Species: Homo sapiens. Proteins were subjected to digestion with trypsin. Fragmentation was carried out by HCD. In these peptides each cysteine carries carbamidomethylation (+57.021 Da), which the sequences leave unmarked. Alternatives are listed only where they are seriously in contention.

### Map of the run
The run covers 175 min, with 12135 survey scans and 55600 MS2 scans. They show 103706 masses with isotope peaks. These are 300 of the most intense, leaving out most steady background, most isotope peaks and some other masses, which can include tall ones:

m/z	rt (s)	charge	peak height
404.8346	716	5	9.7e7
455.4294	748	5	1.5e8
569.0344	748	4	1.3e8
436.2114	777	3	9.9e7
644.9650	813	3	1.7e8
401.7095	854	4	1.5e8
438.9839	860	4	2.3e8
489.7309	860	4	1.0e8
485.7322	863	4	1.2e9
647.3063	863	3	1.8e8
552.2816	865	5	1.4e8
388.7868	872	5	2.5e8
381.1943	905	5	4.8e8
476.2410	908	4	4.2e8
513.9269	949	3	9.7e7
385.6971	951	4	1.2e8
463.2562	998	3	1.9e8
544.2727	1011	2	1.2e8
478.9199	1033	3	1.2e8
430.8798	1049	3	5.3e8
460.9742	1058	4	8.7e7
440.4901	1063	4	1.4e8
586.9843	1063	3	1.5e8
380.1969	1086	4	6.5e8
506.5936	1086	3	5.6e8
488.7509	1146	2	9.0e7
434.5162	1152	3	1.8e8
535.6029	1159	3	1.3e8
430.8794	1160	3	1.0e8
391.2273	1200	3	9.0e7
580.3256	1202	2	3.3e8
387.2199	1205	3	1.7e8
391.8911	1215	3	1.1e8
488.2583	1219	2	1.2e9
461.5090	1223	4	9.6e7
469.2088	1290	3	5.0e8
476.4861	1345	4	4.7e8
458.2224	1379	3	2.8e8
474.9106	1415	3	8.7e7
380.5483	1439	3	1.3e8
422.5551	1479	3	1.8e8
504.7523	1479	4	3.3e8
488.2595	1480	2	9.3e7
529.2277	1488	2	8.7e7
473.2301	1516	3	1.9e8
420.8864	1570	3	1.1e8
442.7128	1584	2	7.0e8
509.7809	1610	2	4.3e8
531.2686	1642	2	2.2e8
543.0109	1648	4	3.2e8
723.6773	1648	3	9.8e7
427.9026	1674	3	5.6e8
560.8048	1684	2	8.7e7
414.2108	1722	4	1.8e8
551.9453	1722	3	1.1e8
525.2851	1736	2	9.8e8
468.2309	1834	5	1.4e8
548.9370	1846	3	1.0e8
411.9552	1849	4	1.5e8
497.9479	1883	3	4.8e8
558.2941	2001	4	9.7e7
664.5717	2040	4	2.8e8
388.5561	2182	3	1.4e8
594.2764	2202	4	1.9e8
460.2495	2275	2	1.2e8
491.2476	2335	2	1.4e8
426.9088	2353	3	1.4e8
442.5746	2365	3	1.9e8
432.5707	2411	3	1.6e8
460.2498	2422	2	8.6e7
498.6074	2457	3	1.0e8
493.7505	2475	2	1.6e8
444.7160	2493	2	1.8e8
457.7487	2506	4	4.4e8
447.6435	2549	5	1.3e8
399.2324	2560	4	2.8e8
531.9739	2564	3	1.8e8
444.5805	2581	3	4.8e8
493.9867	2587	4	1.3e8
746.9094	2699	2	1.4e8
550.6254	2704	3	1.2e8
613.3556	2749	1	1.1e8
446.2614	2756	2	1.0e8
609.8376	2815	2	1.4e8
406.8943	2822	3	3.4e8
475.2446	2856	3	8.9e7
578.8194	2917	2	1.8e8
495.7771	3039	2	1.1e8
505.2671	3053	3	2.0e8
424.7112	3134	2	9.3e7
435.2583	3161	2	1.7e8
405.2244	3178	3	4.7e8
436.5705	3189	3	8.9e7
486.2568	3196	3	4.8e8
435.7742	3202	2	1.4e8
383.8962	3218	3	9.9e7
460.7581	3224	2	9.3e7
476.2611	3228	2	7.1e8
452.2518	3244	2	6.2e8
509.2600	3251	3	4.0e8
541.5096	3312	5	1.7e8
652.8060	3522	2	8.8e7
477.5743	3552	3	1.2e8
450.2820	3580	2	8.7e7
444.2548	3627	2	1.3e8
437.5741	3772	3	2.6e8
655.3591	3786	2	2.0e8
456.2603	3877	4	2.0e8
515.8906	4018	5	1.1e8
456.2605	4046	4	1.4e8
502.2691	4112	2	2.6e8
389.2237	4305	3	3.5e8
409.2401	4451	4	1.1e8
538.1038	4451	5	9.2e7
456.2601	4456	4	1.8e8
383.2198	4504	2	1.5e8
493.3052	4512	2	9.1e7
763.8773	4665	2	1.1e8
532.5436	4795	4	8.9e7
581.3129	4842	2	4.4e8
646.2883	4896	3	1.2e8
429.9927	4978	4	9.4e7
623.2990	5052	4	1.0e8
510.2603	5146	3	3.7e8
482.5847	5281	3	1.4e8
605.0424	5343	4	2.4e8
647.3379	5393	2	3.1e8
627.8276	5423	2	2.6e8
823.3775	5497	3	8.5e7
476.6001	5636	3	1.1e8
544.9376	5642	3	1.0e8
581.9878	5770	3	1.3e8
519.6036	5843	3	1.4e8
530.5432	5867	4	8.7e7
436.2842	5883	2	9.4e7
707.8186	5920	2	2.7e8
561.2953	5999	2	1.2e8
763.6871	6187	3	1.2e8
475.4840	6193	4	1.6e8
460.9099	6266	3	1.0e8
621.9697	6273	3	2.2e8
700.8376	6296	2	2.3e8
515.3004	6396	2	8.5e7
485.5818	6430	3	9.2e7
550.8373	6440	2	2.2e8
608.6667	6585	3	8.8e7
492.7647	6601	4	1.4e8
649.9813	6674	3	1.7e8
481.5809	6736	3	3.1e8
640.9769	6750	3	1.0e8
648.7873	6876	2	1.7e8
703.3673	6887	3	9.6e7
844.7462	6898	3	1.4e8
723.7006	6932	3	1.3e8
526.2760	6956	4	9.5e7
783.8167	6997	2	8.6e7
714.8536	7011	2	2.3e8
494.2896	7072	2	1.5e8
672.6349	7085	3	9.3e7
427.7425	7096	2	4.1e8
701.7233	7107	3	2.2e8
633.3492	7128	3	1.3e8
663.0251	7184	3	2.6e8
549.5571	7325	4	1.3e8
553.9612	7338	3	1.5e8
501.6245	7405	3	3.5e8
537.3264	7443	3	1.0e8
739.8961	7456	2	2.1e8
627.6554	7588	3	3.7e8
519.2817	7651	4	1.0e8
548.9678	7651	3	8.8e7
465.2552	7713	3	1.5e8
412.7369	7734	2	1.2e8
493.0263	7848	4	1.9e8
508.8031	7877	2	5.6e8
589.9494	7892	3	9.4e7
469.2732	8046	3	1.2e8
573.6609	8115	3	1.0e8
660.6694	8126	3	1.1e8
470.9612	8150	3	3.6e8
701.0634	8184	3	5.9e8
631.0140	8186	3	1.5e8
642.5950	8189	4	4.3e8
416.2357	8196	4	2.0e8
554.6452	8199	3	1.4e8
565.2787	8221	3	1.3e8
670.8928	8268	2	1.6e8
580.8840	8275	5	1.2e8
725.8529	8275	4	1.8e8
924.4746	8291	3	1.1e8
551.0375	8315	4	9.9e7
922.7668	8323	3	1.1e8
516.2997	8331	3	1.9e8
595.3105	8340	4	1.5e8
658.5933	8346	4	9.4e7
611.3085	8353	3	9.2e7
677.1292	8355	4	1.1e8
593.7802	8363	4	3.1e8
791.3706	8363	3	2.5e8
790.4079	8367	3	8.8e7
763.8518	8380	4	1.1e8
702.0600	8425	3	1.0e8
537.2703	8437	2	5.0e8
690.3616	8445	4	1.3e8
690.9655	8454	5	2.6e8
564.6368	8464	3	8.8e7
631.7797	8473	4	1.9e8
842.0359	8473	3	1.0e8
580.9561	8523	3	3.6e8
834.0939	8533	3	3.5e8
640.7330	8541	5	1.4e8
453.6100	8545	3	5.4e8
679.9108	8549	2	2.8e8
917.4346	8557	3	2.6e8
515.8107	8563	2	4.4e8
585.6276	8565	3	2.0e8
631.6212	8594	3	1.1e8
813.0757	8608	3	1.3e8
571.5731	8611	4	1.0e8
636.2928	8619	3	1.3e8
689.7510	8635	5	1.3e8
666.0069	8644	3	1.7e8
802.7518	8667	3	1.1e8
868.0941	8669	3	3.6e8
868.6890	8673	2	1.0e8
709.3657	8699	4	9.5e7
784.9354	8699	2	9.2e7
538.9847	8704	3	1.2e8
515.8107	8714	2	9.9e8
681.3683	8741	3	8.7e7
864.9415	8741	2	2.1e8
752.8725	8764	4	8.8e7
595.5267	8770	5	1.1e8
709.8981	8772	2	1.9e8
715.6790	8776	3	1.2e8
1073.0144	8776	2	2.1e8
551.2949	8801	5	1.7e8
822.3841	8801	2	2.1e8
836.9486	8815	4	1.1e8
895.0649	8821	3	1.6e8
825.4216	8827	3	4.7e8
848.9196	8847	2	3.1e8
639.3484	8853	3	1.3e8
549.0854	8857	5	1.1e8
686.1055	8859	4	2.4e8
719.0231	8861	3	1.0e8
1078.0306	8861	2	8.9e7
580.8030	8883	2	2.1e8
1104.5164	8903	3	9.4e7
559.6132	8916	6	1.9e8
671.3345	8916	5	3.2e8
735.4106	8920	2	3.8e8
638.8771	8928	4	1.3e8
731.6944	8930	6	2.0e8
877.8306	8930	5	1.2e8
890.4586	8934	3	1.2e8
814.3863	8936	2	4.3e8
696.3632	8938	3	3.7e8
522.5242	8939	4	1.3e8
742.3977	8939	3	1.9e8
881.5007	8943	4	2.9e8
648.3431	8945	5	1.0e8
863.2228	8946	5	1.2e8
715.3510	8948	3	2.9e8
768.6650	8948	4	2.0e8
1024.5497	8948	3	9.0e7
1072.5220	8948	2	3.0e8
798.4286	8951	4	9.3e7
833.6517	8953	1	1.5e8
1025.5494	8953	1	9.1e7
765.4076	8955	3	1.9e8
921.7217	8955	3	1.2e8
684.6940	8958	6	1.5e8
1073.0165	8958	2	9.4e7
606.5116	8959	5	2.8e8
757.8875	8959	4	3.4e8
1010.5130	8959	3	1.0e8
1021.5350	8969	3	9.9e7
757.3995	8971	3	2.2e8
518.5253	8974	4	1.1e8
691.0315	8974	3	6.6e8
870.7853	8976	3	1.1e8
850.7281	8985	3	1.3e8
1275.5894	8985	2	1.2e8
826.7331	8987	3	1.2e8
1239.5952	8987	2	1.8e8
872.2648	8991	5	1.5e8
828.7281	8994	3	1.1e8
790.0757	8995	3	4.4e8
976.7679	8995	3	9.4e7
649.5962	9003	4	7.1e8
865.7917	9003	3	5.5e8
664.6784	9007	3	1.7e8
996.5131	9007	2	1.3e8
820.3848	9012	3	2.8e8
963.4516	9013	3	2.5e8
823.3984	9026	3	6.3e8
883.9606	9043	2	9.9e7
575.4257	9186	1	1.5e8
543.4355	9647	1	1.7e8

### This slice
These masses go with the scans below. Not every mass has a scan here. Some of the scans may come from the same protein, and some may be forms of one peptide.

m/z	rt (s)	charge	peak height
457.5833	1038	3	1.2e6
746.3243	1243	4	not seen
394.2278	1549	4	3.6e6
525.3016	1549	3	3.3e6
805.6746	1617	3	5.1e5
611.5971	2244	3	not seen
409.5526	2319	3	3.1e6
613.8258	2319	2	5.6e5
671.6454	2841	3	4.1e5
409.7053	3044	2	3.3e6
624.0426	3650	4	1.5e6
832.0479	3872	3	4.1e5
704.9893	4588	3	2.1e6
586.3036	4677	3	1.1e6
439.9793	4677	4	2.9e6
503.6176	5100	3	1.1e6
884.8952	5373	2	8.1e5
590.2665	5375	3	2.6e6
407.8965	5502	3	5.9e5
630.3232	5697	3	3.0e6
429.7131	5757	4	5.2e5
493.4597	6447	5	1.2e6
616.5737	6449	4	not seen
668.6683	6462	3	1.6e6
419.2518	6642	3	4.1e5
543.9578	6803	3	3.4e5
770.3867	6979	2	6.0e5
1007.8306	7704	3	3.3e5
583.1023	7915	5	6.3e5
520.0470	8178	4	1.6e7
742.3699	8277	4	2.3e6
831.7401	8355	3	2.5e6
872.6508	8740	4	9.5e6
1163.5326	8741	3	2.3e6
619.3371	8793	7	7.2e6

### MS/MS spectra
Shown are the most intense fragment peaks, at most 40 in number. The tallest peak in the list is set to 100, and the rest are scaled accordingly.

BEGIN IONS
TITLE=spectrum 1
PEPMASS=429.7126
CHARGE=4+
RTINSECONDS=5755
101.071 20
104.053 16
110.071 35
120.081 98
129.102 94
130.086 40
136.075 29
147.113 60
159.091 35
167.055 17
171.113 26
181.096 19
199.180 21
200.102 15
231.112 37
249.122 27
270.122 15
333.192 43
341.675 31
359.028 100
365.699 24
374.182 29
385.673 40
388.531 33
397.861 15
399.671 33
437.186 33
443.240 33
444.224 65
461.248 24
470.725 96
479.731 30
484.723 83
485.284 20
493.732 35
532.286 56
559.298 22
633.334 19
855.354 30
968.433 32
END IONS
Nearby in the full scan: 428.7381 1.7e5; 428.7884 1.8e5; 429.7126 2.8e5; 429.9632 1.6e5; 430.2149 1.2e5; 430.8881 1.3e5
Rank 1: EFMDRHGIPTAQWK 0.99
From: Trifunctional purine biosynthetic protein adenosine-3 (GART, P22102)
Assignments: {"120.081": "immonium F", "129.102": "y1-H2O", "484.723": "b8-H2O++", "444.224": "y3-NH3", "147.113": "y1", "532.286": "y4", "333.192": "y2", "130.086": "y1-NH3", "110.071": "immonium H", "159.091": "immonium W", "493.732": "b8++", "399.671": "b6-H2O++", "437.186": "b7++", "443.240": "y3-H2O", "968.433": "b8-H2O", "855.354": "b7-H2O", "249.122": "a2", "171.113": "int. GI", "365.699": "y6++", "461.248": "y3", "101.071": "immonium Q", "633.334": "y5", "104.053": "immonium M", "200.102": "int. AQ"}

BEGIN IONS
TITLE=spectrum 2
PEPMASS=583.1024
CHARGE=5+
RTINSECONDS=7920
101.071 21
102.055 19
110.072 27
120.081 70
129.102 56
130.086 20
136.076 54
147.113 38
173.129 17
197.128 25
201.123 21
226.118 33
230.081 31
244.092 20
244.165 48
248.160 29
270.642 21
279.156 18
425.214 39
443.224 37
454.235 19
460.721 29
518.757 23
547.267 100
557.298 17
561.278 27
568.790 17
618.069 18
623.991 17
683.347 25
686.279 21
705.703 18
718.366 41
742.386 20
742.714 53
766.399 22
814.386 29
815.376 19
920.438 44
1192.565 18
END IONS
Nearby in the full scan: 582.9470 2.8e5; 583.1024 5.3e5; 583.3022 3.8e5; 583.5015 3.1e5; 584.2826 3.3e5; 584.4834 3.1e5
Rank 1: QLSNPQQEVQNIFKAKHPMDTEVTK at M+1 0.90
From: AP-2 complex subunit alpha-2 (AP2A2, O94973)
Assignments: {"120.081": "immonium F", "129.102": "y1-H2O", "920.438": "y8", "425.214": "b4-H2O", "147.113": "y1", "443.224": "b4", "248.160": "y2", "460.721": "y8++", "110.072": "immonium H", "766.399": "y13++", "101.071": "a1", "130.086": "y1-NH3", "102.055": "immonium E", "705.703": "y18+++"}

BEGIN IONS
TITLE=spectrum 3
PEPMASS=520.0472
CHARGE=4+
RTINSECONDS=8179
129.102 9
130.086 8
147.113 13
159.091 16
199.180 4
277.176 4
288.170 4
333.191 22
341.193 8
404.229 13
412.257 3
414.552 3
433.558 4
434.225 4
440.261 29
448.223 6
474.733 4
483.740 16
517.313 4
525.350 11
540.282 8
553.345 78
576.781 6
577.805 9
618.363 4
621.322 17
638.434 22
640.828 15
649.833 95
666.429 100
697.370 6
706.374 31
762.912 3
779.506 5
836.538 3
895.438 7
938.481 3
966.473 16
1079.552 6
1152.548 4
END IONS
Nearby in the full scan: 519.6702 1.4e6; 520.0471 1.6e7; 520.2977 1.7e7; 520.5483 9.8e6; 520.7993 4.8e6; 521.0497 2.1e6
Rank 1: (+42.01)-AARVLIIGSGGREHTLAWK 0.99
From: Trifunctional purine biosynthetic protein adenosine-3 (GART, P22102)
Assignments: {"666.429": "b6", "649.833": "y12++", "553.345": "b5", "706.374": "y13++", "440.261": "b4", "638.434": "a6", "333.191": "y2", "621.322": "y11++", "159.091": "immonium W", "640.828": "y12-H2O++", "404.229": "y3", "147.113": "y1", "525.350": "a5", "577.805": "y10++", "129.102": "y1-H2O", "341.193": "b3", "130.086": "y1-NH3", "697.370": "y13-H2O++", "779.506": "b7", "434.225": "y7-NH3++", "277.176": "b5++", "618.363": "y5", "517.313": "y4", "433.558": "y12+++", "836.538": "b8", "414.552": "y11+++", "762.912": "y14++"}

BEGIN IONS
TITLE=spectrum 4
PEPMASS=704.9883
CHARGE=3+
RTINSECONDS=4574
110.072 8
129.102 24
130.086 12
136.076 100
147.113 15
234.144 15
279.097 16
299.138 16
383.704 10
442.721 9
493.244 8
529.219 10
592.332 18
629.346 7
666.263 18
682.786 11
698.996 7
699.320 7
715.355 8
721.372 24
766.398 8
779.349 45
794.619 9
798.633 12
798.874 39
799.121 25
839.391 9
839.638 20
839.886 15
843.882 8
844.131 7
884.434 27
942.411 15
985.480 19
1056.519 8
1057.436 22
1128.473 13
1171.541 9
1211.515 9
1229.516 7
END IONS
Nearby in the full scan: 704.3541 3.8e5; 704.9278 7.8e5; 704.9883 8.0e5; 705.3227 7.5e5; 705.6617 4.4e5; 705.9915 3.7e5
Rank 1: DCRYALYDATYETKESK 0.99
From: Cofilin-1 (CFL1, P23528) (or a close relative)
Assignments: {"136.076": "immonium Y", "779.349": "b6", "884.434": "y7", "129.102": "y1-H2O", "721.372": "y6", "1057.436": "b8", "985.480": "y8", "666.263": "b5", "592.332": "y5", "279.097": "int. YD", "942.411": "b7", "147.113": "y1", "234.144": "y2", "1128.473": "b9", "130.086": "y1-NH3", "529.219": "b8++", "1211.515": "b10-H2O", "1171.541": "y10", "442.721": "y7++", "493.244": "y8++", "1056.519": "y9", "1229.516": "b10"}

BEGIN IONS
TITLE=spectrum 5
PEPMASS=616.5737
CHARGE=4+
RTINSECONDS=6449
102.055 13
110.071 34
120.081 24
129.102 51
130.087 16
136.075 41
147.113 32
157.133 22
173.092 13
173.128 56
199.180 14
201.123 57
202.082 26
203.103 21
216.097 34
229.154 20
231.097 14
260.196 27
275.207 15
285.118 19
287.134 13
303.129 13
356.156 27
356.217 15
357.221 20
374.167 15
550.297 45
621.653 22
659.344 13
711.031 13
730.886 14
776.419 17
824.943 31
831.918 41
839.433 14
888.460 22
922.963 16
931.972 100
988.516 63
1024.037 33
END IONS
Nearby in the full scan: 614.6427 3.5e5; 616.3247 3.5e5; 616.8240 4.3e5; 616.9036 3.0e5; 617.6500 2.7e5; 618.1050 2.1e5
Rank 1: ISNTAISISDHTALAQFCKEKK at M+1 0.90
From: Trifunctional purine biosynthetic protein adenosine-3 (GART, P22102)
Assignments: {"931.972": "y16++", "988.516": "y17++", "201.123": "b2", "173.128": "a2", "129.102": "y1-H2O", "831.918": "y14++", "216.097": "int. NT", "110.071": "immonium H", "1024.037": "y18++", "147.113": "y1", "202.082": "int. SN", "120.081": "immonium F", "621.653": "y16+++", "888.460": "y15++", "285.118": "int. SNT-H2O", "922.963": "y16-H2O++", "130.087": "y1-NH3", "374.167": "int. SNTA", "275.207": "y2", "730.886": "y12++", "659.344": "y17+++", "173.092": "int. TA", "287.134": "int. NTA", "303.129": "int. SNT", "102.055": "immonium E"}

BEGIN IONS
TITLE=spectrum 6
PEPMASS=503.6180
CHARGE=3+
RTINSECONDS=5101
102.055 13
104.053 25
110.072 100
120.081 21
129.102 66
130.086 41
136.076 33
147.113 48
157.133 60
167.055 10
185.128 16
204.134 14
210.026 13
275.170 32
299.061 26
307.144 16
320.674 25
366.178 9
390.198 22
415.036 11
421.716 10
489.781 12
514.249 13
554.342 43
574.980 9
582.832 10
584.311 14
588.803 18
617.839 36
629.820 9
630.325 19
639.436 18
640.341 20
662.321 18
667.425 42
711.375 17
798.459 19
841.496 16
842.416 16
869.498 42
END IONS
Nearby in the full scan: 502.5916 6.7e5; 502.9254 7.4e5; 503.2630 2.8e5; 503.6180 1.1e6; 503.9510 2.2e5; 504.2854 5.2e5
Rank 1: IRNIGIMAHIDAGK 0.99
From: Ribosome-releasing factor 2, mitochondrial (GFM2, Q969S9)
Assignments: {"110.072": "immonium H", "129.102": "y1-H2O", "147.113": "y1", "554.342": "b5", "667.425": "b6", "869.498": "b8", "130.086": "y1-NH3", "617.839": "b11++", "275.170": "y3", "104.053": "immonium M", "320.674": "y6++", "390.198": "y4", "640.341": "y6", "798.459": "b7", "711.375": "y7", "842.416": "y8", "204.134": "y2", "421.716": "y8++", "366.178": "int. HID"}

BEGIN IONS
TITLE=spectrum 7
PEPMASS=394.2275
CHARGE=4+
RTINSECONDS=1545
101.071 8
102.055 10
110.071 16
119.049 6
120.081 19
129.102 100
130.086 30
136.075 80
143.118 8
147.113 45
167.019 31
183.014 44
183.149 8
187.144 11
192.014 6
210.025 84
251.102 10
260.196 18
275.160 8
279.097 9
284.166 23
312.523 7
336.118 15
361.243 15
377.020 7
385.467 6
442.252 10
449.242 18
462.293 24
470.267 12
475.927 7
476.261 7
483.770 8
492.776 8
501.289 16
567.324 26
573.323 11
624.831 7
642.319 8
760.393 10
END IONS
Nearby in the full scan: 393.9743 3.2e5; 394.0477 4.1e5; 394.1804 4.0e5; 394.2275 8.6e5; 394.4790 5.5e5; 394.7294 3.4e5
Rank 1: IKELRENTQTTIK 0.99
From: Heterogeneous nuclear ribonucleoprotein K (HNRNPK, P61978)
Assignments: {"129.102": "y1-H2O", "147.113": "y1", "130.086": "y1-NH3", "462.293": "y4", "260.196": "y2", "361.243": "y3", "573.323": "y5-NH3", "442.252": "b7++", "102.055": "immonium E", "492.776": "b8++", "483.770": "b8-H2O++", "101.071": "immonium Q"}

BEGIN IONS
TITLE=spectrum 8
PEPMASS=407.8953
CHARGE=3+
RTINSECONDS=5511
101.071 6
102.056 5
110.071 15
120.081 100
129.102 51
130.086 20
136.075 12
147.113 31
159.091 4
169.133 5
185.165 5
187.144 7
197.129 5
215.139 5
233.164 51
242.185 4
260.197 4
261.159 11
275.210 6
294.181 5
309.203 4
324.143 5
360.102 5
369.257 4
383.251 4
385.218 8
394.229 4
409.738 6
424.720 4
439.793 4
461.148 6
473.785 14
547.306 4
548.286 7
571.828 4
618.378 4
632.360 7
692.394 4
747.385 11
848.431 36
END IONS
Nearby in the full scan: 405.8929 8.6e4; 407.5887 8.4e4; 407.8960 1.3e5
Rank 1: LFITDDELKK 0.99
From: Transient receptor potential cation channel subfamily M member 3 (TRPM3, Q9HCF6)
Assignments: {"120.081": "immonium F", "233.164": "a2", "129.102": "y1-H2O", "848.431": "y7", "147.113": "y1", "130.086": "y1-NH3", "261.159": "b2", "747.385": "y6", "632.360": "y5", "187.144": "int. IT-CO", "461.148": "int. TDDE", "275.210": "y2", "197.129": "int. IT-H2O", "215.139": "int. IT", "102.056": "immonium E", "360.102": "int. DDE", "424.720": "y7++", "242.185": "int. LK"}

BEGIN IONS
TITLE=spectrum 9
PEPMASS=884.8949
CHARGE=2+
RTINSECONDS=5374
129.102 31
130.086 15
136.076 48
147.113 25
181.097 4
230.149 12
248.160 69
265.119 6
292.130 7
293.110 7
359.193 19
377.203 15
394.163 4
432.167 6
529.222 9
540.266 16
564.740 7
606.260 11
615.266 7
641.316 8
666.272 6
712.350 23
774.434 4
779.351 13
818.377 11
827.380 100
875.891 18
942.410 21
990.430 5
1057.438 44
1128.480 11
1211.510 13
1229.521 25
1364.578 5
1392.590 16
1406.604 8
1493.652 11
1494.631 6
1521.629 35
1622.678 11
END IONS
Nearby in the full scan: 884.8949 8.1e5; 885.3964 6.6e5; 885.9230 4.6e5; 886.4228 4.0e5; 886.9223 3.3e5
Compared with scan 4, the neutral mass is about 344.17 Da lighter. Shared peaks include scan 4's b5, b6, b7, b8, b8++, b9, b10 and y1. Shifted by that mass: scan 4's y5 to 248.160 (y2 here), y6 to 377.203 (y3 here), y7 to 540.266 (y4 here), y8 to 641.316 (y5 here), y9 to 712.350 (y6 here).
Rank 1: DCRYALYDATYETK 0.99
From: Cofilin-1 (CFL1, P23528) (or a close relative)
Assignments: {"827.380": "y7", "248.160": "y2", "136.076": "immonium Y", "1057.438": "b8", "1521.629": "b12", "129.102": "y1-H2O", "147.113": "y1", "1229.521": "b10", "712.350": "y6", "942.410": "b7", "359.193": "y3-H2O", "875.891": "parent-H2O++", "1392.590": "b11", "540.266": "y4", "130.086": "y1-NH3", "377.203": "y3", "779.351": "b6", "1211.510": "b10-H2O", "230.149": "y2-H2O", "606.260": "b10-H2O++", "1622.678": "b13", "1128.480": "b9", "818.377": "y13-H2O++", "529.222": "b8++", "641.316": "y5", "293.110": "int. YE", "564.740": "b9++", "615.266": "b10++", "265.119": "int. TY", "432.167": "b3", "666.272": "b5", "990.430": "y8", "394.163": "int. TYE"}

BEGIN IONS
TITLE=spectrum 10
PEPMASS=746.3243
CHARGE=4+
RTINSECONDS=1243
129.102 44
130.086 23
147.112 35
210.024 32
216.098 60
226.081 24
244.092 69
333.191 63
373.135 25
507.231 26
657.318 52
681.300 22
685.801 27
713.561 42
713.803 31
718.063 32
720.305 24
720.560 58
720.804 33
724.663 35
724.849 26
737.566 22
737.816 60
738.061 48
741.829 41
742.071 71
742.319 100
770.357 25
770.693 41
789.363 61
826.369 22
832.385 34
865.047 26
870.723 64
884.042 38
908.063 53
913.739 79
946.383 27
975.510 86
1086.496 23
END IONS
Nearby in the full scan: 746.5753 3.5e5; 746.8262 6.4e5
Rank 1: NEEDEGHSN(+0.98)SSPRHSEAATAQREEWK 0.55; NEEDEGHSNSSPRHSEAATAQ(+0.98)REEWK 0.10
From: Heterogeneous nuclear ribonucleoprotein D0 (HNRNPD, Q14103), if the peptide is right
Assignments for the leading candidate: {"742.319": "parent-NH3++++ M+1", "913.739": "y24+++", "742.071": "parent-NH3++++", "244.092": "b2", "870.723": "y23+++", "333.191": "y2", "789.363": "y21+++", "216.098": "a2", "657.318": "y17+++", "129.102": "y1-H2O", "741.829": "parent-H2O++++", "770.693": "y20+++ M+1", "884.042": "b24+++", "147.112": "y1", "724.663": "y19+++", "832.385": "y22+++", "770.357": "y20+++", "373.135": "b3", "226.081": "b2-H2O", "1086.496": "y19++", "130.086": "y1-NH3"}

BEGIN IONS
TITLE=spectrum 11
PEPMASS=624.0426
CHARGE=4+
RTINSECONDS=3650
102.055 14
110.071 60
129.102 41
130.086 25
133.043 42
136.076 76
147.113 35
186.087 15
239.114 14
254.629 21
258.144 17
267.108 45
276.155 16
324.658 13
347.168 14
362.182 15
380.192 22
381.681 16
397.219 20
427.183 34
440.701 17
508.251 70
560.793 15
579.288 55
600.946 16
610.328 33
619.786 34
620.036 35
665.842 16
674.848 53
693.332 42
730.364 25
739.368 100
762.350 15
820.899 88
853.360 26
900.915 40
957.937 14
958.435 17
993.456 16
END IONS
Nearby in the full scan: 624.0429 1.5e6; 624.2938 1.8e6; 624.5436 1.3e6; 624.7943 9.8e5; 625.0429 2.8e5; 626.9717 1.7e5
Rank 1: HELQANCYEEVKDRCTLAEK 0.99
From: Cofilin-1 (CFL1, P23528)
Assignments: {"739.368": "y12++", "820.899": "y13++", "136.076": "immonium Y", "508.251": "b4", "110.071": "immonium H", "579.288": "b5", "674.848": "y11++", "267.108": "b2", "693.332": "b6", "133.043": "immonium C(cam)", "129.102": "y1-H2O", "900.915": "y14++", "147.113": "y1", "620.036": "parent-NH3++++ M+1", "619.786": "parent-NH3++++", "427.183": "b7++", "610.328": "y10++", "853.360": "b7", "730.364": "y12-H2O++", "130.086": "y1-NH3", "380.192": "b3", "254.629": "b4++", "958.435": "y15++ M+1", "258.144": "y2-H2O", "993.456": "y16++", "600.946": "y14+++", "276.155": "y2", "665.842": "y11-H2O++", "560.793": "y9++", "186.087": "int. AN", "362.182": "b3-H2O", "347.168": "b6++", "239.114": "a2", "957.937": "y15++", "102.055": "immonium E"}

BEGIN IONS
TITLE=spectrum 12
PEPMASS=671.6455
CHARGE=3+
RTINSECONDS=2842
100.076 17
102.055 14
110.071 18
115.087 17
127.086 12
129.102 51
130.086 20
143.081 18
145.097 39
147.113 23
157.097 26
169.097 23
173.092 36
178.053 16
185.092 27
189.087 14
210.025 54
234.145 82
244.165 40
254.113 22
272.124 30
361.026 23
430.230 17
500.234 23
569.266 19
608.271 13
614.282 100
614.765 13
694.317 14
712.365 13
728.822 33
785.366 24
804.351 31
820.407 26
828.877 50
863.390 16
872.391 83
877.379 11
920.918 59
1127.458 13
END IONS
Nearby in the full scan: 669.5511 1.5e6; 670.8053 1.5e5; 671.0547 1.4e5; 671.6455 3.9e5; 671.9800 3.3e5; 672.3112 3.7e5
Rank 1: ATPSSLDLTSNCSSRSDSK 0.99
From: Substance-P receptor (TACR1, P25103)
Assignments: {"614.282": "y17+++", "872.391": "y16++", "234.145": "y2", "920.918": "y17++", "129.102": "y1-H2O", "828.877": "y15++", "145.097": "a2", "173.092": "b2", "728.822": "y13++", "272.124": "int. PSS", "185.092": "int. PS", "157.097": "int. PS-CO", "785.366": "y14++", "500.234": "int. PSSLD", "147.113": "y1", "254.113": "int. PSS-H2O", "130.086": "y1-NH3", "863.390": "y16-H2O++", "189.087": "int. TS", "614.765": "y11++"}

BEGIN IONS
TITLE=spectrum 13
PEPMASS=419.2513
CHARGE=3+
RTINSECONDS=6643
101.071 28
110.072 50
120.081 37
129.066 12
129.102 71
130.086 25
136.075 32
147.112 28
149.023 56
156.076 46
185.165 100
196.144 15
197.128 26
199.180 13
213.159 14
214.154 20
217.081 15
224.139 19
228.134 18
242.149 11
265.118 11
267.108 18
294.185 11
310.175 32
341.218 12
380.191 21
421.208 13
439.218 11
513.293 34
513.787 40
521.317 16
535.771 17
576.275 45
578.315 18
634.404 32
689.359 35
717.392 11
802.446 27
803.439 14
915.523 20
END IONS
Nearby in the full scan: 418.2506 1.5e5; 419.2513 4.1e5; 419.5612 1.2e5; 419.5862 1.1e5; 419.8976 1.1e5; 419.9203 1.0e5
Rank 1: LVQLILHEYK 0.99
From: Developmentally-regulated GTP-binding protein 2 (DRG2, P55039)
Assignments: {"185.165": "a2", "129.102": "y1-H2O", "110.072": "immonium H", "576.275": "y4", "513.787": "y8-NH3++", "689.359": "y5", "513.293": "y8-H2O++", "136.075": "immonium Y", "310.175": "y2", "101.071": "immonium Q", "147.112": "y1", "802.446": "y6", "130.086": "y1-NH3", "380.191": "int. LHE", "214.154": "int. QL-CO", "915.523": "y7", "267.108": "int. HE", "228.134": "int. VQ", "213.159": "b2", "421.208": "y3-H2O", "341.218": "b3", "439.218": "y3", "242.149": "int. QL"}

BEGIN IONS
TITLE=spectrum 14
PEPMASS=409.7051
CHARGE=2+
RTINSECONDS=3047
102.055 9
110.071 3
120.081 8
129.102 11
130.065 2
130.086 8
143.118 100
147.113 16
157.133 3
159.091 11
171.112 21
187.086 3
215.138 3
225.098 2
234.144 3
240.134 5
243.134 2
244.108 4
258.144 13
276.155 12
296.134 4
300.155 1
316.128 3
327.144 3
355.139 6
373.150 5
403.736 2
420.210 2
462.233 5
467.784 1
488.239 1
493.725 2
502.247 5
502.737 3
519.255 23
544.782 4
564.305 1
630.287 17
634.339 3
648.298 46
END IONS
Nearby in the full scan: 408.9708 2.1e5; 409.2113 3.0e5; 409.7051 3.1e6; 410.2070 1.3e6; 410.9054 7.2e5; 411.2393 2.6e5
Rank 1: GLEGWEK 0.99
From: Adenylosuccinate synthetase isozyme 2 (ADSS2, P30520)
Assignments: {"143.118": "a2", "648.298": "y5", "519.255": "y4", "171.112": "b2", "630.287": "y5-H2O", "147.113": "y1", "258.144": "y2-H2O", "276.155": "y2", "129.102": "y1-H2O", "159.091": "immonium W", "102.055": "immonium E", "130.086": "y1-NH3", "355.139": "int. EGW-H2O", "373.150": "int. EGW", "462.233": "y3", "244.108": "int. GW", "316.128": "int. WE", "215.138": "int. LE-CO", "243.134": "int. LE", "300.155": "b3"}

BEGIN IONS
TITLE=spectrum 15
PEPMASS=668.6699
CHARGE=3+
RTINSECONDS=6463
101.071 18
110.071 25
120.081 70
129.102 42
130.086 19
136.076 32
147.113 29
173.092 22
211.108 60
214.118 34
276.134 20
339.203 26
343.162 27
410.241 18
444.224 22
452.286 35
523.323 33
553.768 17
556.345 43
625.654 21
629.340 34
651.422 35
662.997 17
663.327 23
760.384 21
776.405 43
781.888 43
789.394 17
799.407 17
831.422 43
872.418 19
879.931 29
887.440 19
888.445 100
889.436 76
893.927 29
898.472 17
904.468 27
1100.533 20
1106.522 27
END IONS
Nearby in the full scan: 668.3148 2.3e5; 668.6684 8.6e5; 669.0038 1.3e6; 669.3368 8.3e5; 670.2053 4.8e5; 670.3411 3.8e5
Rank 1: (+42.01)-SVNVNRSVSDQFYRYK 0.99
From: Eukaryotic translation initiation factor 5 (EIF5, P55010)
Assignments: {"888.445": "y14++", "120.081": "immonium F", "211.108": "b2-H2O", "831.422": "y13++", "781.888": "y12++", "776.405": "y5", "129.102": "y1-H2O", "629.340": "y4", "214.118": "int. VN", "136.076": "immonium Y", "879.931": "y14-NH3++", "147.113": "y1", "343.162": "b3", "904.468": "y6", "1106.522": "y8", "663.327": "parent-NH3+++ M+1", "444.224": "y6-NH3++", "625.654": "y15+++", "276.134": "int. QF", "1100.533": "b10", "887.440": "y6-NH3", "130.086": "y1-NH3", "101.071": "immonium Q", "898.472": "b8", "553.768": "y8++", "799.407": "b7", "662.997": "parent-NH3+++"}

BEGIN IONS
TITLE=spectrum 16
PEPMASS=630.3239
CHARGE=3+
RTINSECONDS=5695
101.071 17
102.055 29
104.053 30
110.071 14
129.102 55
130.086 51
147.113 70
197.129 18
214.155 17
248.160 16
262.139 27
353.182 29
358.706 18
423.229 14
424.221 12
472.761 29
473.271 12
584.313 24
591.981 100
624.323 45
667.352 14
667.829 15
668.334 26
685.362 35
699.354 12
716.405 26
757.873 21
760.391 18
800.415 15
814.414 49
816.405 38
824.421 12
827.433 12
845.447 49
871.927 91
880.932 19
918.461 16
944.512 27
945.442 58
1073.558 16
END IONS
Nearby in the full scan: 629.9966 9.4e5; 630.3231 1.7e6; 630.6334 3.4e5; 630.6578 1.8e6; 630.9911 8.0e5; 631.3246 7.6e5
Rank 1: DNRVVTMEVEARNLDK 0.99
From: Copine-1 (CPNE1, Q99829)
Assignments: {"591.981": "y15+++", "871.927": "b15++", "147.113": "y1", "945.442": "b8", "129.102": "y1-H2O", "130.086": "y1-NH3", "845.447": "y7", "814.414": "b14++", "624.323": "parent-H2O+++", "816.405": "b7", "685.362": "b6", "104.053": "immonium M", "472.761": "y8++", "102.055": "immonium E", "944.512": "y8", "262.139": "y2", "716.405": "y6", "668.334": "b6-NH3", "584.313": "b5", "757.873": "b13++", "358.706": "y6++", "1073.558": "y9", "667.352": "b6-H2O", "423.229": "y7++", "827.433": "y7-H2O"}

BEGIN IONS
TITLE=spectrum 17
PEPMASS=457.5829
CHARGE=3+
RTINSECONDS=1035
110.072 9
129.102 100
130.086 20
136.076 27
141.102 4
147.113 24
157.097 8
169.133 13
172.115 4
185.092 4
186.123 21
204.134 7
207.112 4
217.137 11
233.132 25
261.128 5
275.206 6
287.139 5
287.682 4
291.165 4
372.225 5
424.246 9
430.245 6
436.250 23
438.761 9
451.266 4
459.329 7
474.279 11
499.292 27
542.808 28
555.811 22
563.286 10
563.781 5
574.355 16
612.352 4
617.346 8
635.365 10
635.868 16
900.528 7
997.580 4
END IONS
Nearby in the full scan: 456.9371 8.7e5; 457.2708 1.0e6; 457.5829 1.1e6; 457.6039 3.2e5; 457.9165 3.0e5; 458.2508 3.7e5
Rank 1: M(+15.99)IYASSKDAIKK 0.99
From: Cofilin-1 (CFL1, P23528) (or a close relative)
Assignments: {"129.102": "y1-H2O", "136.076": "immonium Y", "233.132": "a2", "147.113": "y1", "436.250": "parent-CH4SO+++", "555.811": "y10++", "130.086": "y1-NH3", "574.355": "y5", "474.279": "y9++", "438.761": "y8++", "459.329": "y4", "430.245": "y8-NH3++", "275.206": "y2", "261.128": "b2", "612.352": "y11++", "287.682": "y5++"}
Probably co-isolated: VGKSPPVRGSLSGK/3 at m/z 456.94, with b2 157.097, y2 204.134, y3 291.165, b4 372.225, y9 900.528, y10 997.580

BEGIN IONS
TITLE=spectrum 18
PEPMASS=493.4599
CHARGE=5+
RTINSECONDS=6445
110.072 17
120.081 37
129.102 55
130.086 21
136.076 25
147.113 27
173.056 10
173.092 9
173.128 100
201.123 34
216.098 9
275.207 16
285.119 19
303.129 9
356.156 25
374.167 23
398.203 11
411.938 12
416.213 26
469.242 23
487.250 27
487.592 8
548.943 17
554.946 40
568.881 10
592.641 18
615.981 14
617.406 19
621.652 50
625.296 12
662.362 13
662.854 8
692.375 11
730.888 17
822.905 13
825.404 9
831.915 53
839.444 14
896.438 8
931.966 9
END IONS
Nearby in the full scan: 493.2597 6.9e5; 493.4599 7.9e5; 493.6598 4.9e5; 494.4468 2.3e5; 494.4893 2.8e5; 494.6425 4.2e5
Rank 1: ISNTAISISDHTALAQFCKEKK at M+1 0.99
From: Trifunctional purine biosynthetic protein adenosine-3 (GART, P22102)
Assignments: {"173.128": "a2", "129.102": "y1-H2O", "831.915": "y14++", "621.652": "y16+++", "554.946": "y14+++", "120.081": "immonium F", "201.123": "b2", "147.113": "y1", "487.250": "b5", "416.213": "b4", "469.242": "b5-H2O", "374.167": "int. SNTA", "130.086": "y1-NH3", "285.119": "int. SNT-H2O", "592.641": "y15+++", "730.888": "y12++", "110.072": "immonium H", "275.207": "y2", "839.444": "y6", "822.905": "y14-H2O++", "662.362": "y11++", "398.203": "b4-H2O", "692.375": "y5", "303.129": "int. SNT", "173.092": "int. TA", "931.966": "y16++", "216.098": "int. NT", "487.592": "y12+++"}

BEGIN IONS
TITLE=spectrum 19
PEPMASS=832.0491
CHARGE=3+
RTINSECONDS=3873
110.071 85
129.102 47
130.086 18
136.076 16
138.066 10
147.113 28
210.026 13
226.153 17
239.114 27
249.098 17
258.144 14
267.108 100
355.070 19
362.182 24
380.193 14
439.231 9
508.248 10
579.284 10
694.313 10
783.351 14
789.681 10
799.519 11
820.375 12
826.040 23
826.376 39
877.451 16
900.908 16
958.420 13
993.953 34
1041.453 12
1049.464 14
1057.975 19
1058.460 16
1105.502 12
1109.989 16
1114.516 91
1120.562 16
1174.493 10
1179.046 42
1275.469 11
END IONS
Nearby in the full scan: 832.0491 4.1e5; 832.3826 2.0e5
Compared with scan 11, the neutral mass is about 0.98 Da heavier. Recurring here: scan 11's b2, b3, b4, b5, y1 and y14++. Shifted by that mass, divided by the ion's charge: that scan's b6 to 694.313, y15++ to 958.420, y16++ to 993.953.
Rank 1: HELQAN(+0.98)CYEEVKDRCTLAEK 0.99
From: Cofilin-1 (CFL1, P23528)
Assignments: {"267.108": "b2", "1114.516": "y18++", "110.071": "immonium H", "129.102": "y1-H2O", "1179.046": "y19++", "826.376": "parent-NH3+++", "993.953": "y16++", "147.113": "y1", "239.114": "a2", "362.182": "b3-H2O", "826.040": "parent-H2O+++", "1057.975": "y17++", "130.086": "y1-NH3", "249.098": "b2-H2O", "900.908": "y14++", "1120.562": "y9", "877.451": "y7", "136.076": "immonium Y", "1109.989": "b18++", "258.144": "y2-H2O", "1049.464": "y17-NH3++", "380.193": "b3", "958.420": "y15++", "1105.502": "y18-H2O++", "1275.469": "b10", "579.284": "b5", "694.313": "b6", "508.248": "b4", "439.231": "y7++"}

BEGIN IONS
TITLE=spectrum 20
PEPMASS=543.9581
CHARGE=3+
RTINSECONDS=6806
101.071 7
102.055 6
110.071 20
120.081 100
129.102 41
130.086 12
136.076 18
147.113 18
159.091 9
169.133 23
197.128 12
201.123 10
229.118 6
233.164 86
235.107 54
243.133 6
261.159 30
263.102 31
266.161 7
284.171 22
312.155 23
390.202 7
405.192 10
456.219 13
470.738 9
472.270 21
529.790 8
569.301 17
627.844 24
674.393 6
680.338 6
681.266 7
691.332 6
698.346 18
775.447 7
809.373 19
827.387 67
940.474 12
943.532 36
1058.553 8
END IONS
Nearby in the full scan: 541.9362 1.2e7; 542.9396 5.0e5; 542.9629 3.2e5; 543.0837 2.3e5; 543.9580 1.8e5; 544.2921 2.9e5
Rank 1: DFLPVDPATSNGRIK 0.99
From: Receptor-type tyrosine-protein phosphatase F (PTPRF, P10586)
Assignments: {"120.081": "immonium F", "235.107": "a2", "129.102": "y1-H2O", "943.532": "y9", "263.102": "b2", "627.844": "y12++", "312.155": "int. PVD", "472.270": "y9++", "147.113": "y1", "130.086": "y1-NH3", "1058.553": "y10", "529.790": "y10++", "775.447": "y7", "674.393": "y6"}

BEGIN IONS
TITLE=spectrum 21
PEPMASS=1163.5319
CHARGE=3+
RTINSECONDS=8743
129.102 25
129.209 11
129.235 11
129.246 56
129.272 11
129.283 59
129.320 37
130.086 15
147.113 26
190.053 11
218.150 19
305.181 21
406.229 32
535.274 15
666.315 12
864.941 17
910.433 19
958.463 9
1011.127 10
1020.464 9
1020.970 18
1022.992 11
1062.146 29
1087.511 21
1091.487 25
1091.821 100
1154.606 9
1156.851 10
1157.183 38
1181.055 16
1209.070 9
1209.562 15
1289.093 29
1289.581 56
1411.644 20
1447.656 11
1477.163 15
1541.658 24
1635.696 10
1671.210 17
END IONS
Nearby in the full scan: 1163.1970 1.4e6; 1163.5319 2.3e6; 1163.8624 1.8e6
Rank 1: VDLESEREVSSSEGRALAEEWGCPFMETSAK at M+2 0.90
From: Ras-related protein Rap-2a (RAP2A, P10114)
Assignments: {"1157.183": "parent-NH3+++", "406.229": "y4", "1289.093": "b23++", "147.113": "y1", "129.102": "y1-H2O", "305.181": "y3", "1087.511": "b20++", "218.150": "y2", "910.433": "y8", "1020.970": "y18++ M+1", "535.274": "y5", "130.086": "y1-NH3", "1209.562": "b22++ M+1", "666.315": "y6", "1022.992": "b19++", "1447.656": "b13", "1156.851": "parent-H2O+++", "1020.464": "y18++", "1209.070": "b22++"}

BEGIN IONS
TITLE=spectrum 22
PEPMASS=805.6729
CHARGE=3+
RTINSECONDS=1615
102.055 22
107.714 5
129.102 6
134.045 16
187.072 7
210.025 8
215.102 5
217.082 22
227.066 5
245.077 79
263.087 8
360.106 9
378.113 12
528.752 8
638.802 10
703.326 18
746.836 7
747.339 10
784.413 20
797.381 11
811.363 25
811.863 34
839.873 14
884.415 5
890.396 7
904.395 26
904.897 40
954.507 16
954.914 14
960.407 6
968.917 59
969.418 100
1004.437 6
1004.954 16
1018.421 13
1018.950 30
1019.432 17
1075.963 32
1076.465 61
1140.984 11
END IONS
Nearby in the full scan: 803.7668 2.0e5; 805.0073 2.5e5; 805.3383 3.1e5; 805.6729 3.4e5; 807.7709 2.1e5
Rank 1: LYERRGGGSGGGEESEGEEVDED at M+2 0.90
From: Transcriptional regulator protein Pur-beta (PURB, Q96QR8)
Assignments: {"969.418": "b19++ M+1", "245.077": "y2-H2O", "1076.465": "b21++ M+1", "968.917": "b19++", "904.897": "b18++ M+1", "811.863": "b16++ M+1", "1075.963": "b21++", "904.395": "b18++", "811.363": "b16++", "102.055": "immonium E", "703.326": "b14++", "134.045": "y1", "839.873": "b17++", "378.113": "y3", "638.802": "b13++", "747.339": "b15++ M+1", "360.106": "y3-H2O", "263.087": "y2", "746.836": "b15++", "960.407": "b19-NH3++"}

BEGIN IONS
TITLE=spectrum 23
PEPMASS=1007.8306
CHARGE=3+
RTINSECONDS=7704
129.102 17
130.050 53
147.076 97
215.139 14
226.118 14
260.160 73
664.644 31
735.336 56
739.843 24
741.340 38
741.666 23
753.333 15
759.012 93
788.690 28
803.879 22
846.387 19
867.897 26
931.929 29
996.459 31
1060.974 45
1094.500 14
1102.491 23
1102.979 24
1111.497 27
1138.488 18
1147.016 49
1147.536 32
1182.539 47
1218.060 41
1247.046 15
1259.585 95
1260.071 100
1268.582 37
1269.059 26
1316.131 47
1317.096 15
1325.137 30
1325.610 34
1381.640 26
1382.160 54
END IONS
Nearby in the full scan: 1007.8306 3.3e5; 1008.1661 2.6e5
Rank 1: RAACEQLHQQQQQQQEETAAATLLLQ 0.99
From: Transcriptional activator protein Pur-alpha (PURA, Q00577)
Assignments: {"1260.071": "b22-NH3++", "147.076": "y1", "1259.585": "b22-H2O++", "260.160": "y2", "130.050": "y1-NH3", "1147.016": "b19++", "1182.539": "b20++", "1316.131": "b23-H2O++", "1060.974": "b17++", "1218.060": "b21++", "1268.582": "b22++", "996.459": "b16++", "1325.137": "b23++", "931.929": "b15++", "1111.497": "b18++", "867.897": "b14++", "1381.640": "b24++", "1102.979": "b18-NH3++", "739.843": "b12++", "1102.491": "b18-H2O++", "803.879": "b13++", "1138.488": "b19-NH3++", "1094.500": "b9", "215.139": "int. TL"}

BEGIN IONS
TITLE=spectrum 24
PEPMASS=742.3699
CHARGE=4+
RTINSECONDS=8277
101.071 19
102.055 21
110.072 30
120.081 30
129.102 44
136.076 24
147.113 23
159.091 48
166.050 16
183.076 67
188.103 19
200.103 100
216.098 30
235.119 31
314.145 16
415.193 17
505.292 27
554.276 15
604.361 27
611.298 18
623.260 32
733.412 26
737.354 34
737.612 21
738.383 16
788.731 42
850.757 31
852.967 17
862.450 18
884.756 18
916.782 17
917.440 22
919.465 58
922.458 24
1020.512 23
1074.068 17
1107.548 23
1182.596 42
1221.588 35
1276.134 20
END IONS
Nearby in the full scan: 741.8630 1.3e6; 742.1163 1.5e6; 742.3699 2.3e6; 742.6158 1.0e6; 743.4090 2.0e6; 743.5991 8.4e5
Rank 1: AQNTWGCGNSLRTALINSTGEEVAMRK at M+2 0.99
From: Prelamin-A/C (LMNA, P02545)
Assignments: {"200.103": "b2", "183.076": "b2-NH3", "919.465": "y8", "159.091": "immonium W", "129.102": "y1-H2O", "788.731": "y22+++", "1182.596": "y22++", "1221.588": "y11", "737.354": "parent-H2O++++", "850.757": "y23+++", "216.098": "int. NT", "505.292": "y4", "604.361": "y5", "733.412": "y6", "922.458": "y25+++", "1020.512": "y9", "1107.548": "y10", "147.113": "y1", "737.612": "parent-NH3++++", "102.055": "immonium E", "101.071": "immonium Q", "188.103": "int. NT-CO", "862.450": "y7", "611.298": "y11++", "415.193": "b4", "1074.068": "y20++", "314.145": "b3", "554.276": "y10++"}

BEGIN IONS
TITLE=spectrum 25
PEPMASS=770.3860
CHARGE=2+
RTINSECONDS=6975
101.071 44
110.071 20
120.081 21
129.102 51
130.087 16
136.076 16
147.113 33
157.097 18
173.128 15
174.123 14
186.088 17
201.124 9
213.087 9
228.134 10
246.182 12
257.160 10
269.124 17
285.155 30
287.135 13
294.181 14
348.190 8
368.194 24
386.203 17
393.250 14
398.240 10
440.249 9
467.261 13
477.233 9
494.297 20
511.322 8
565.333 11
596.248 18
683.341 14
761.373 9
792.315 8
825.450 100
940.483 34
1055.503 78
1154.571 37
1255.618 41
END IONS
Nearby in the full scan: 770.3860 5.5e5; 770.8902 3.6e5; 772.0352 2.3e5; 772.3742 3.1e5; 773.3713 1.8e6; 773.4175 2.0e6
Rank 1: VGQTVDDPYATFVK 0.99
From: Cofilin-1 (CFL1, P23528)
Assignments: {"825.450": "y7", "1055.503": "y9", "129.102": "a2", "101.071": "immonium Q", "1255.618": "y11", "1154.571": "y10", "940.483": "y8", "147.113": "y1", "285.155": "b3", "368.194": "b4-H2O", "120.081": "immonium F", "494.297": "y4", "157.097": "b2", "186.088": "int. GQ", "269.124": "int. GQT-H2O", "386.203": "b4", "130.087": "y1-NH3", "136.076": "immonium Y", "173.128": "int. TV-CO", "683.341": "y12-H2O++", "393.250": "y3", "467.261": "b5-H2O", "287.135": "int. GQT", "246.182": "y2", "565.333": "y5", "257.160": "a3", "213.087": "int. DP", "201.124": "int. TV", "348.190": "int. TFV"}

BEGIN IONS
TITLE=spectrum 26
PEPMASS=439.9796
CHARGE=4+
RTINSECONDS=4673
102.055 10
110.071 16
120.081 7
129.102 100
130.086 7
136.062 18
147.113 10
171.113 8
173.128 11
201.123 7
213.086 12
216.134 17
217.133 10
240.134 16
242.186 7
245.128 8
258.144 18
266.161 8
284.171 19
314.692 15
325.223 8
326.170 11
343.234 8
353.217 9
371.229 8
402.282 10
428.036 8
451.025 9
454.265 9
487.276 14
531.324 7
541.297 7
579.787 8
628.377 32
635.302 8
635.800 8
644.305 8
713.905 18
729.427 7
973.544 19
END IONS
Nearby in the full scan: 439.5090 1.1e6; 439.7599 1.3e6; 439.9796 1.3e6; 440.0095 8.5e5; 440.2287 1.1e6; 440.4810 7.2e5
Rank 1: LGSLVENNERVFDHK 0.99
From: Eukaryotic translation initiation factor 3 subunit C-like protein (EIF3CL, B5ME19) (or a close relative)
Assignments: {"129.102": "y1-H2O", "284.171": "y2", "258.144": "b3", "240.134": "b3-H2O", "110.071": "immonium H", "102.055": "immonium E", "147.113": "y1", "353.217": "b4-H2O", "171.113": "b2", "635.800": "y10-NH3++", "635.302": "y10-H2O++", "644.305": "y10++", "343.234": "a4", "371.229": "b4", "579.787": "y9++", "266.161": "y2-H2O", "120.081": "immonium F", "130.086": "y1-NH3"}
Probably co-isolated: ISKPDLKPFTPEVRK/4 at m/z 439.51, with b2 201.123, y3 402.282, y4 531.324, b5 541.297, y5 628.377, y6 729.427, y8 973.544

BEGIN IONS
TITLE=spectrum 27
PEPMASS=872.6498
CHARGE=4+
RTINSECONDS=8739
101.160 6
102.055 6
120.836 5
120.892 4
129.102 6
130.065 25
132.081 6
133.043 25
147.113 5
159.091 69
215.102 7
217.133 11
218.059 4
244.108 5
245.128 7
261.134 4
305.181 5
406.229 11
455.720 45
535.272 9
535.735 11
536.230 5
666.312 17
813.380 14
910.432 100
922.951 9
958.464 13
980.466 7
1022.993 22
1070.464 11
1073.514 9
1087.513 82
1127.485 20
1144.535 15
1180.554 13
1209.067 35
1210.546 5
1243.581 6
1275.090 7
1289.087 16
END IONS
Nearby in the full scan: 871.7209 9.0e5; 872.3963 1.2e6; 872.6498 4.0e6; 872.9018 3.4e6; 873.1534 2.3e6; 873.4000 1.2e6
Rank 1: VDLESEREVSSSEGRALAEEWGCPFMETSAK at M+1 0.99
From: Ras-related protein Rap-2a (RAP2A, P10114)
Assignments: {"910.432": "y8", "1087.513": "b20++", "159.091": "immonium W", "455.720": "y8++", "1209.067": "b22++", "133.043": "immonium C(cam)", "1022.993": "b19++", "1127.485": "y10", "666.312": "y6", "1289.087": "b23++", "813.380": "y7", "1180.554": "b21++", "217.133": "int. PF-CO", "406.229": "y4", "535.735": "y9++", "1070.464": "y9", "922.951": "b17++", "535.272": "y5", "215.102": "b2", "245.128": "int. PF", "129.102": "y1-H2O", "102.055": "immonium E", "305.181": "y3", "147.113": "y1", "244.108": "int. WG", "218.059": "int. GC"}

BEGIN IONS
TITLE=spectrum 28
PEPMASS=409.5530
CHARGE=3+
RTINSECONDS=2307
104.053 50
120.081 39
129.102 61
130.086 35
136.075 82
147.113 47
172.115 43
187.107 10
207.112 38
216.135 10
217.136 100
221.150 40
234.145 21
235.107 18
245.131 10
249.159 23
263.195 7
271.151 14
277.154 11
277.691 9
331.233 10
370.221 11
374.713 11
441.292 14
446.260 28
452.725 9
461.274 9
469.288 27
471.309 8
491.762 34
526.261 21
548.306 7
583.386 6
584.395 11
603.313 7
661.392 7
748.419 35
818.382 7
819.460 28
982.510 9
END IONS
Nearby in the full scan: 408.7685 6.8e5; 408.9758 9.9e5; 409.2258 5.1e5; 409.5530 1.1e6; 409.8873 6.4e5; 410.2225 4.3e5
Rank 1: MIYASSKDAIK 0.99
From: Cofilin-1 (CFL1, P23528) (or a close relative)
Assignments: {"217.136": "a2", "136.075": "immonium Y", "129.102": "y1-H2O", "104.053": "immonium M", "147.113": "y1", "207.112": "int. YA-CO", "130.086": "y1-NH3", "748.419": "y7", "491.762": "y9++", "819.460": "y8", "446.260": "y4", "249.159": "int. IY-CO", "235.107": "int. YA", "277.154": "int. IY", "374.713": "y7++", "245.131": "b2", "331.233": "y3", "216.135": "int. SK", "982.510": "y9", "548.306": "y10++", "661.392": "y6"}

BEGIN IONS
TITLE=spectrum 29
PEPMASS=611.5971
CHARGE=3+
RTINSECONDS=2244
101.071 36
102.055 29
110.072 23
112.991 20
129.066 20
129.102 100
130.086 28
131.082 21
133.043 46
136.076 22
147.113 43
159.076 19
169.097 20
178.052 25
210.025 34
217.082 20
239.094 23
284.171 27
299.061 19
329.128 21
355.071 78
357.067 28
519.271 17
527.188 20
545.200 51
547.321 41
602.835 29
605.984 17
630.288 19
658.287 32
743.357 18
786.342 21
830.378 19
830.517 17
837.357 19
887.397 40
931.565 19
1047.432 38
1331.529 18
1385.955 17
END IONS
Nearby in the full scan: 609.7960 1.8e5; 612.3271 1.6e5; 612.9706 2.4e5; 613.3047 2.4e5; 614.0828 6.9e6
Rank 1: CPASEIQCGSGECIHK 0.99
From: Very low-density lipoprotein receptor (VLDLR, P98155)
Assignments: {"129.102": "y1-H2O", "545.200": "b5", "133.043": "a1", "147.113": "y1", "887.397": "y8", "1047.432": "y9", "101.071": "immonium Q", "658.287": "b6", "102.055": "immonium E", "130.086": "y1-NH3", "284.171": "y2", "110.072": "immonium H", "329.128": "b3", "786.342": "b7", "527.188": "b5-H2O", "830.378": "y7", "630.288": "a6", "743.357": "y6"}

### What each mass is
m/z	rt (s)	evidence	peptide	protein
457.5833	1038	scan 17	M(+15.99)IYASSKDAIKK	CFL1 (or a close relative)
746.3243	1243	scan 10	NEEDEGHSN(+0.98)SSPRHSEAATAQREEWK (uncertain)	HNRNPD, if the peptide is right
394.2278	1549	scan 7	IKELRENTQTTIK	HNRNPK
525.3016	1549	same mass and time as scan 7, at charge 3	IKELRENTQTTIK	HNRNPK
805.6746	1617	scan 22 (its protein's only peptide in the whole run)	LYERRGGGSGGGEESEGEEVDED at M+2	PURB (rests on one peptide)
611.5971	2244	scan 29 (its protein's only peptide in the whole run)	CPASEIQCGSGECIHK	VLDLR (rests on one peptide)
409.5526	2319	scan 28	MIYASSKDAIK	CFL1 (or a close relative)
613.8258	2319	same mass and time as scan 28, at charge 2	MIYASSKDAIK	CFL1 (or a close relative)
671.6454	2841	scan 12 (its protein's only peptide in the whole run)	ATPSSLDLTSNCSSRSDSK	TACR1 (rests on one peptide)
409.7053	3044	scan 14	GLEGWEK	ADSS2
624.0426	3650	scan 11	HELQANCYEEVKDRCTLAEK	CFL1
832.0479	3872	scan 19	HELQAN(+0.98)CYEEVKDRCTLAEK	CFL1
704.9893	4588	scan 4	DCRYALYDATYETKESK	CFL1 (or a close relative)
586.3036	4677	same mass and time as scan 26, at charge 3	LGSLVENNERVFDHK	EIF3CL (or a close relative)
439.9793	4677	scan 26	LGSLVENNERVFDHK	EIF3CL (or a close relative)
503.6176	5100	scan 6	IRNIGIMAHIDAGK	GFM2
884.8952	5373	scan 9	DCRYALYDATYETK	CFL1 (or a close relative)
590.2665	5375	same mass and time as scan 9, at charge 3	DCRYALYDATYETK	CFL1 (or a close relative)
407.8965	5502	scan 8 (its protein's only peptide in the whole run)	LFITDDELKK	TRPM3 (rests on one peptide)
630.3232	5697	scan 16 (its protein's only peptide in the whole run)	DNRVVTMEVEARNLDK	CPNE1 (rests on one peptide)
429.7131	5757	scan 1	EFMDRHGIPTAQWK	GART
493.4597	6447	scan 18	ISNTAISISDHTALAQFCKEKK at M+1	GART
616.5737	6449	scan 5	ISNTAISISDHTALAQFCKEKK at M+1	GART
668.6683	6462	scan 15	(+42.01)-SVNVNRSVSDQFYRYK	EIF5
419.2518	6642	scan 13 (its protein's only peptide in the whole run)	LVQLILHEYK	DRG2 (rests on one peptide)
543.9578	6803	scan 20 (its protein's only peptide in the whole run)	DFLPVDPATSNGRIK	PTPRF (rests on one peptide)
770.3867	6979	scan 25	VGQTVDDPYATFVK	CFL1
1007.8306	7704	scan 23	RAACEQLHQQQQQQQEETAAATLLLQ	PURA
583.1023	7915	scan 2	QLSNPQQEVQNIFKAKHPMDTEVTK at M+1	AP2A2
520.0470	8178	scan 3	(+42.01)-AARVLIIGSGGREHTLAWK	GART
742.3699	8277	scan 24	AQNTWGCGNSLRTALINSTGEEVAMRK at M+2	LMNA
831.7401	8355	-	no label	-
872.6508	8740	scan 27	VDLESEREVSSSEGRALAEEWGCPFMETSAK at M+1	RAP2A
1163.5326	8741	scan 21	VDLESEREVSSSEGRALAEEWGCPFMETSAK at M+2	RAP2A
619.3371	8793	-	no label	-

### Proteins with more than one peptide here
- Scans 1, 3, 5 and 18: 3 peptides of Trifunctional purine biosynthetic protein adenosine-3 (GART, P22102). These scans cover residues 2-20, 45-66 and 112-125 of its 1010 residues.
- Scans 4, 9, 11, 17, 19, 25 and 28: 6 peptides of Cofilin-1 (CFL1, P23528). These scans cover residues 60-73, 79-95, 115-126 and 133-152 of its 166 residues. 4 of the peptides could also come from a close relative.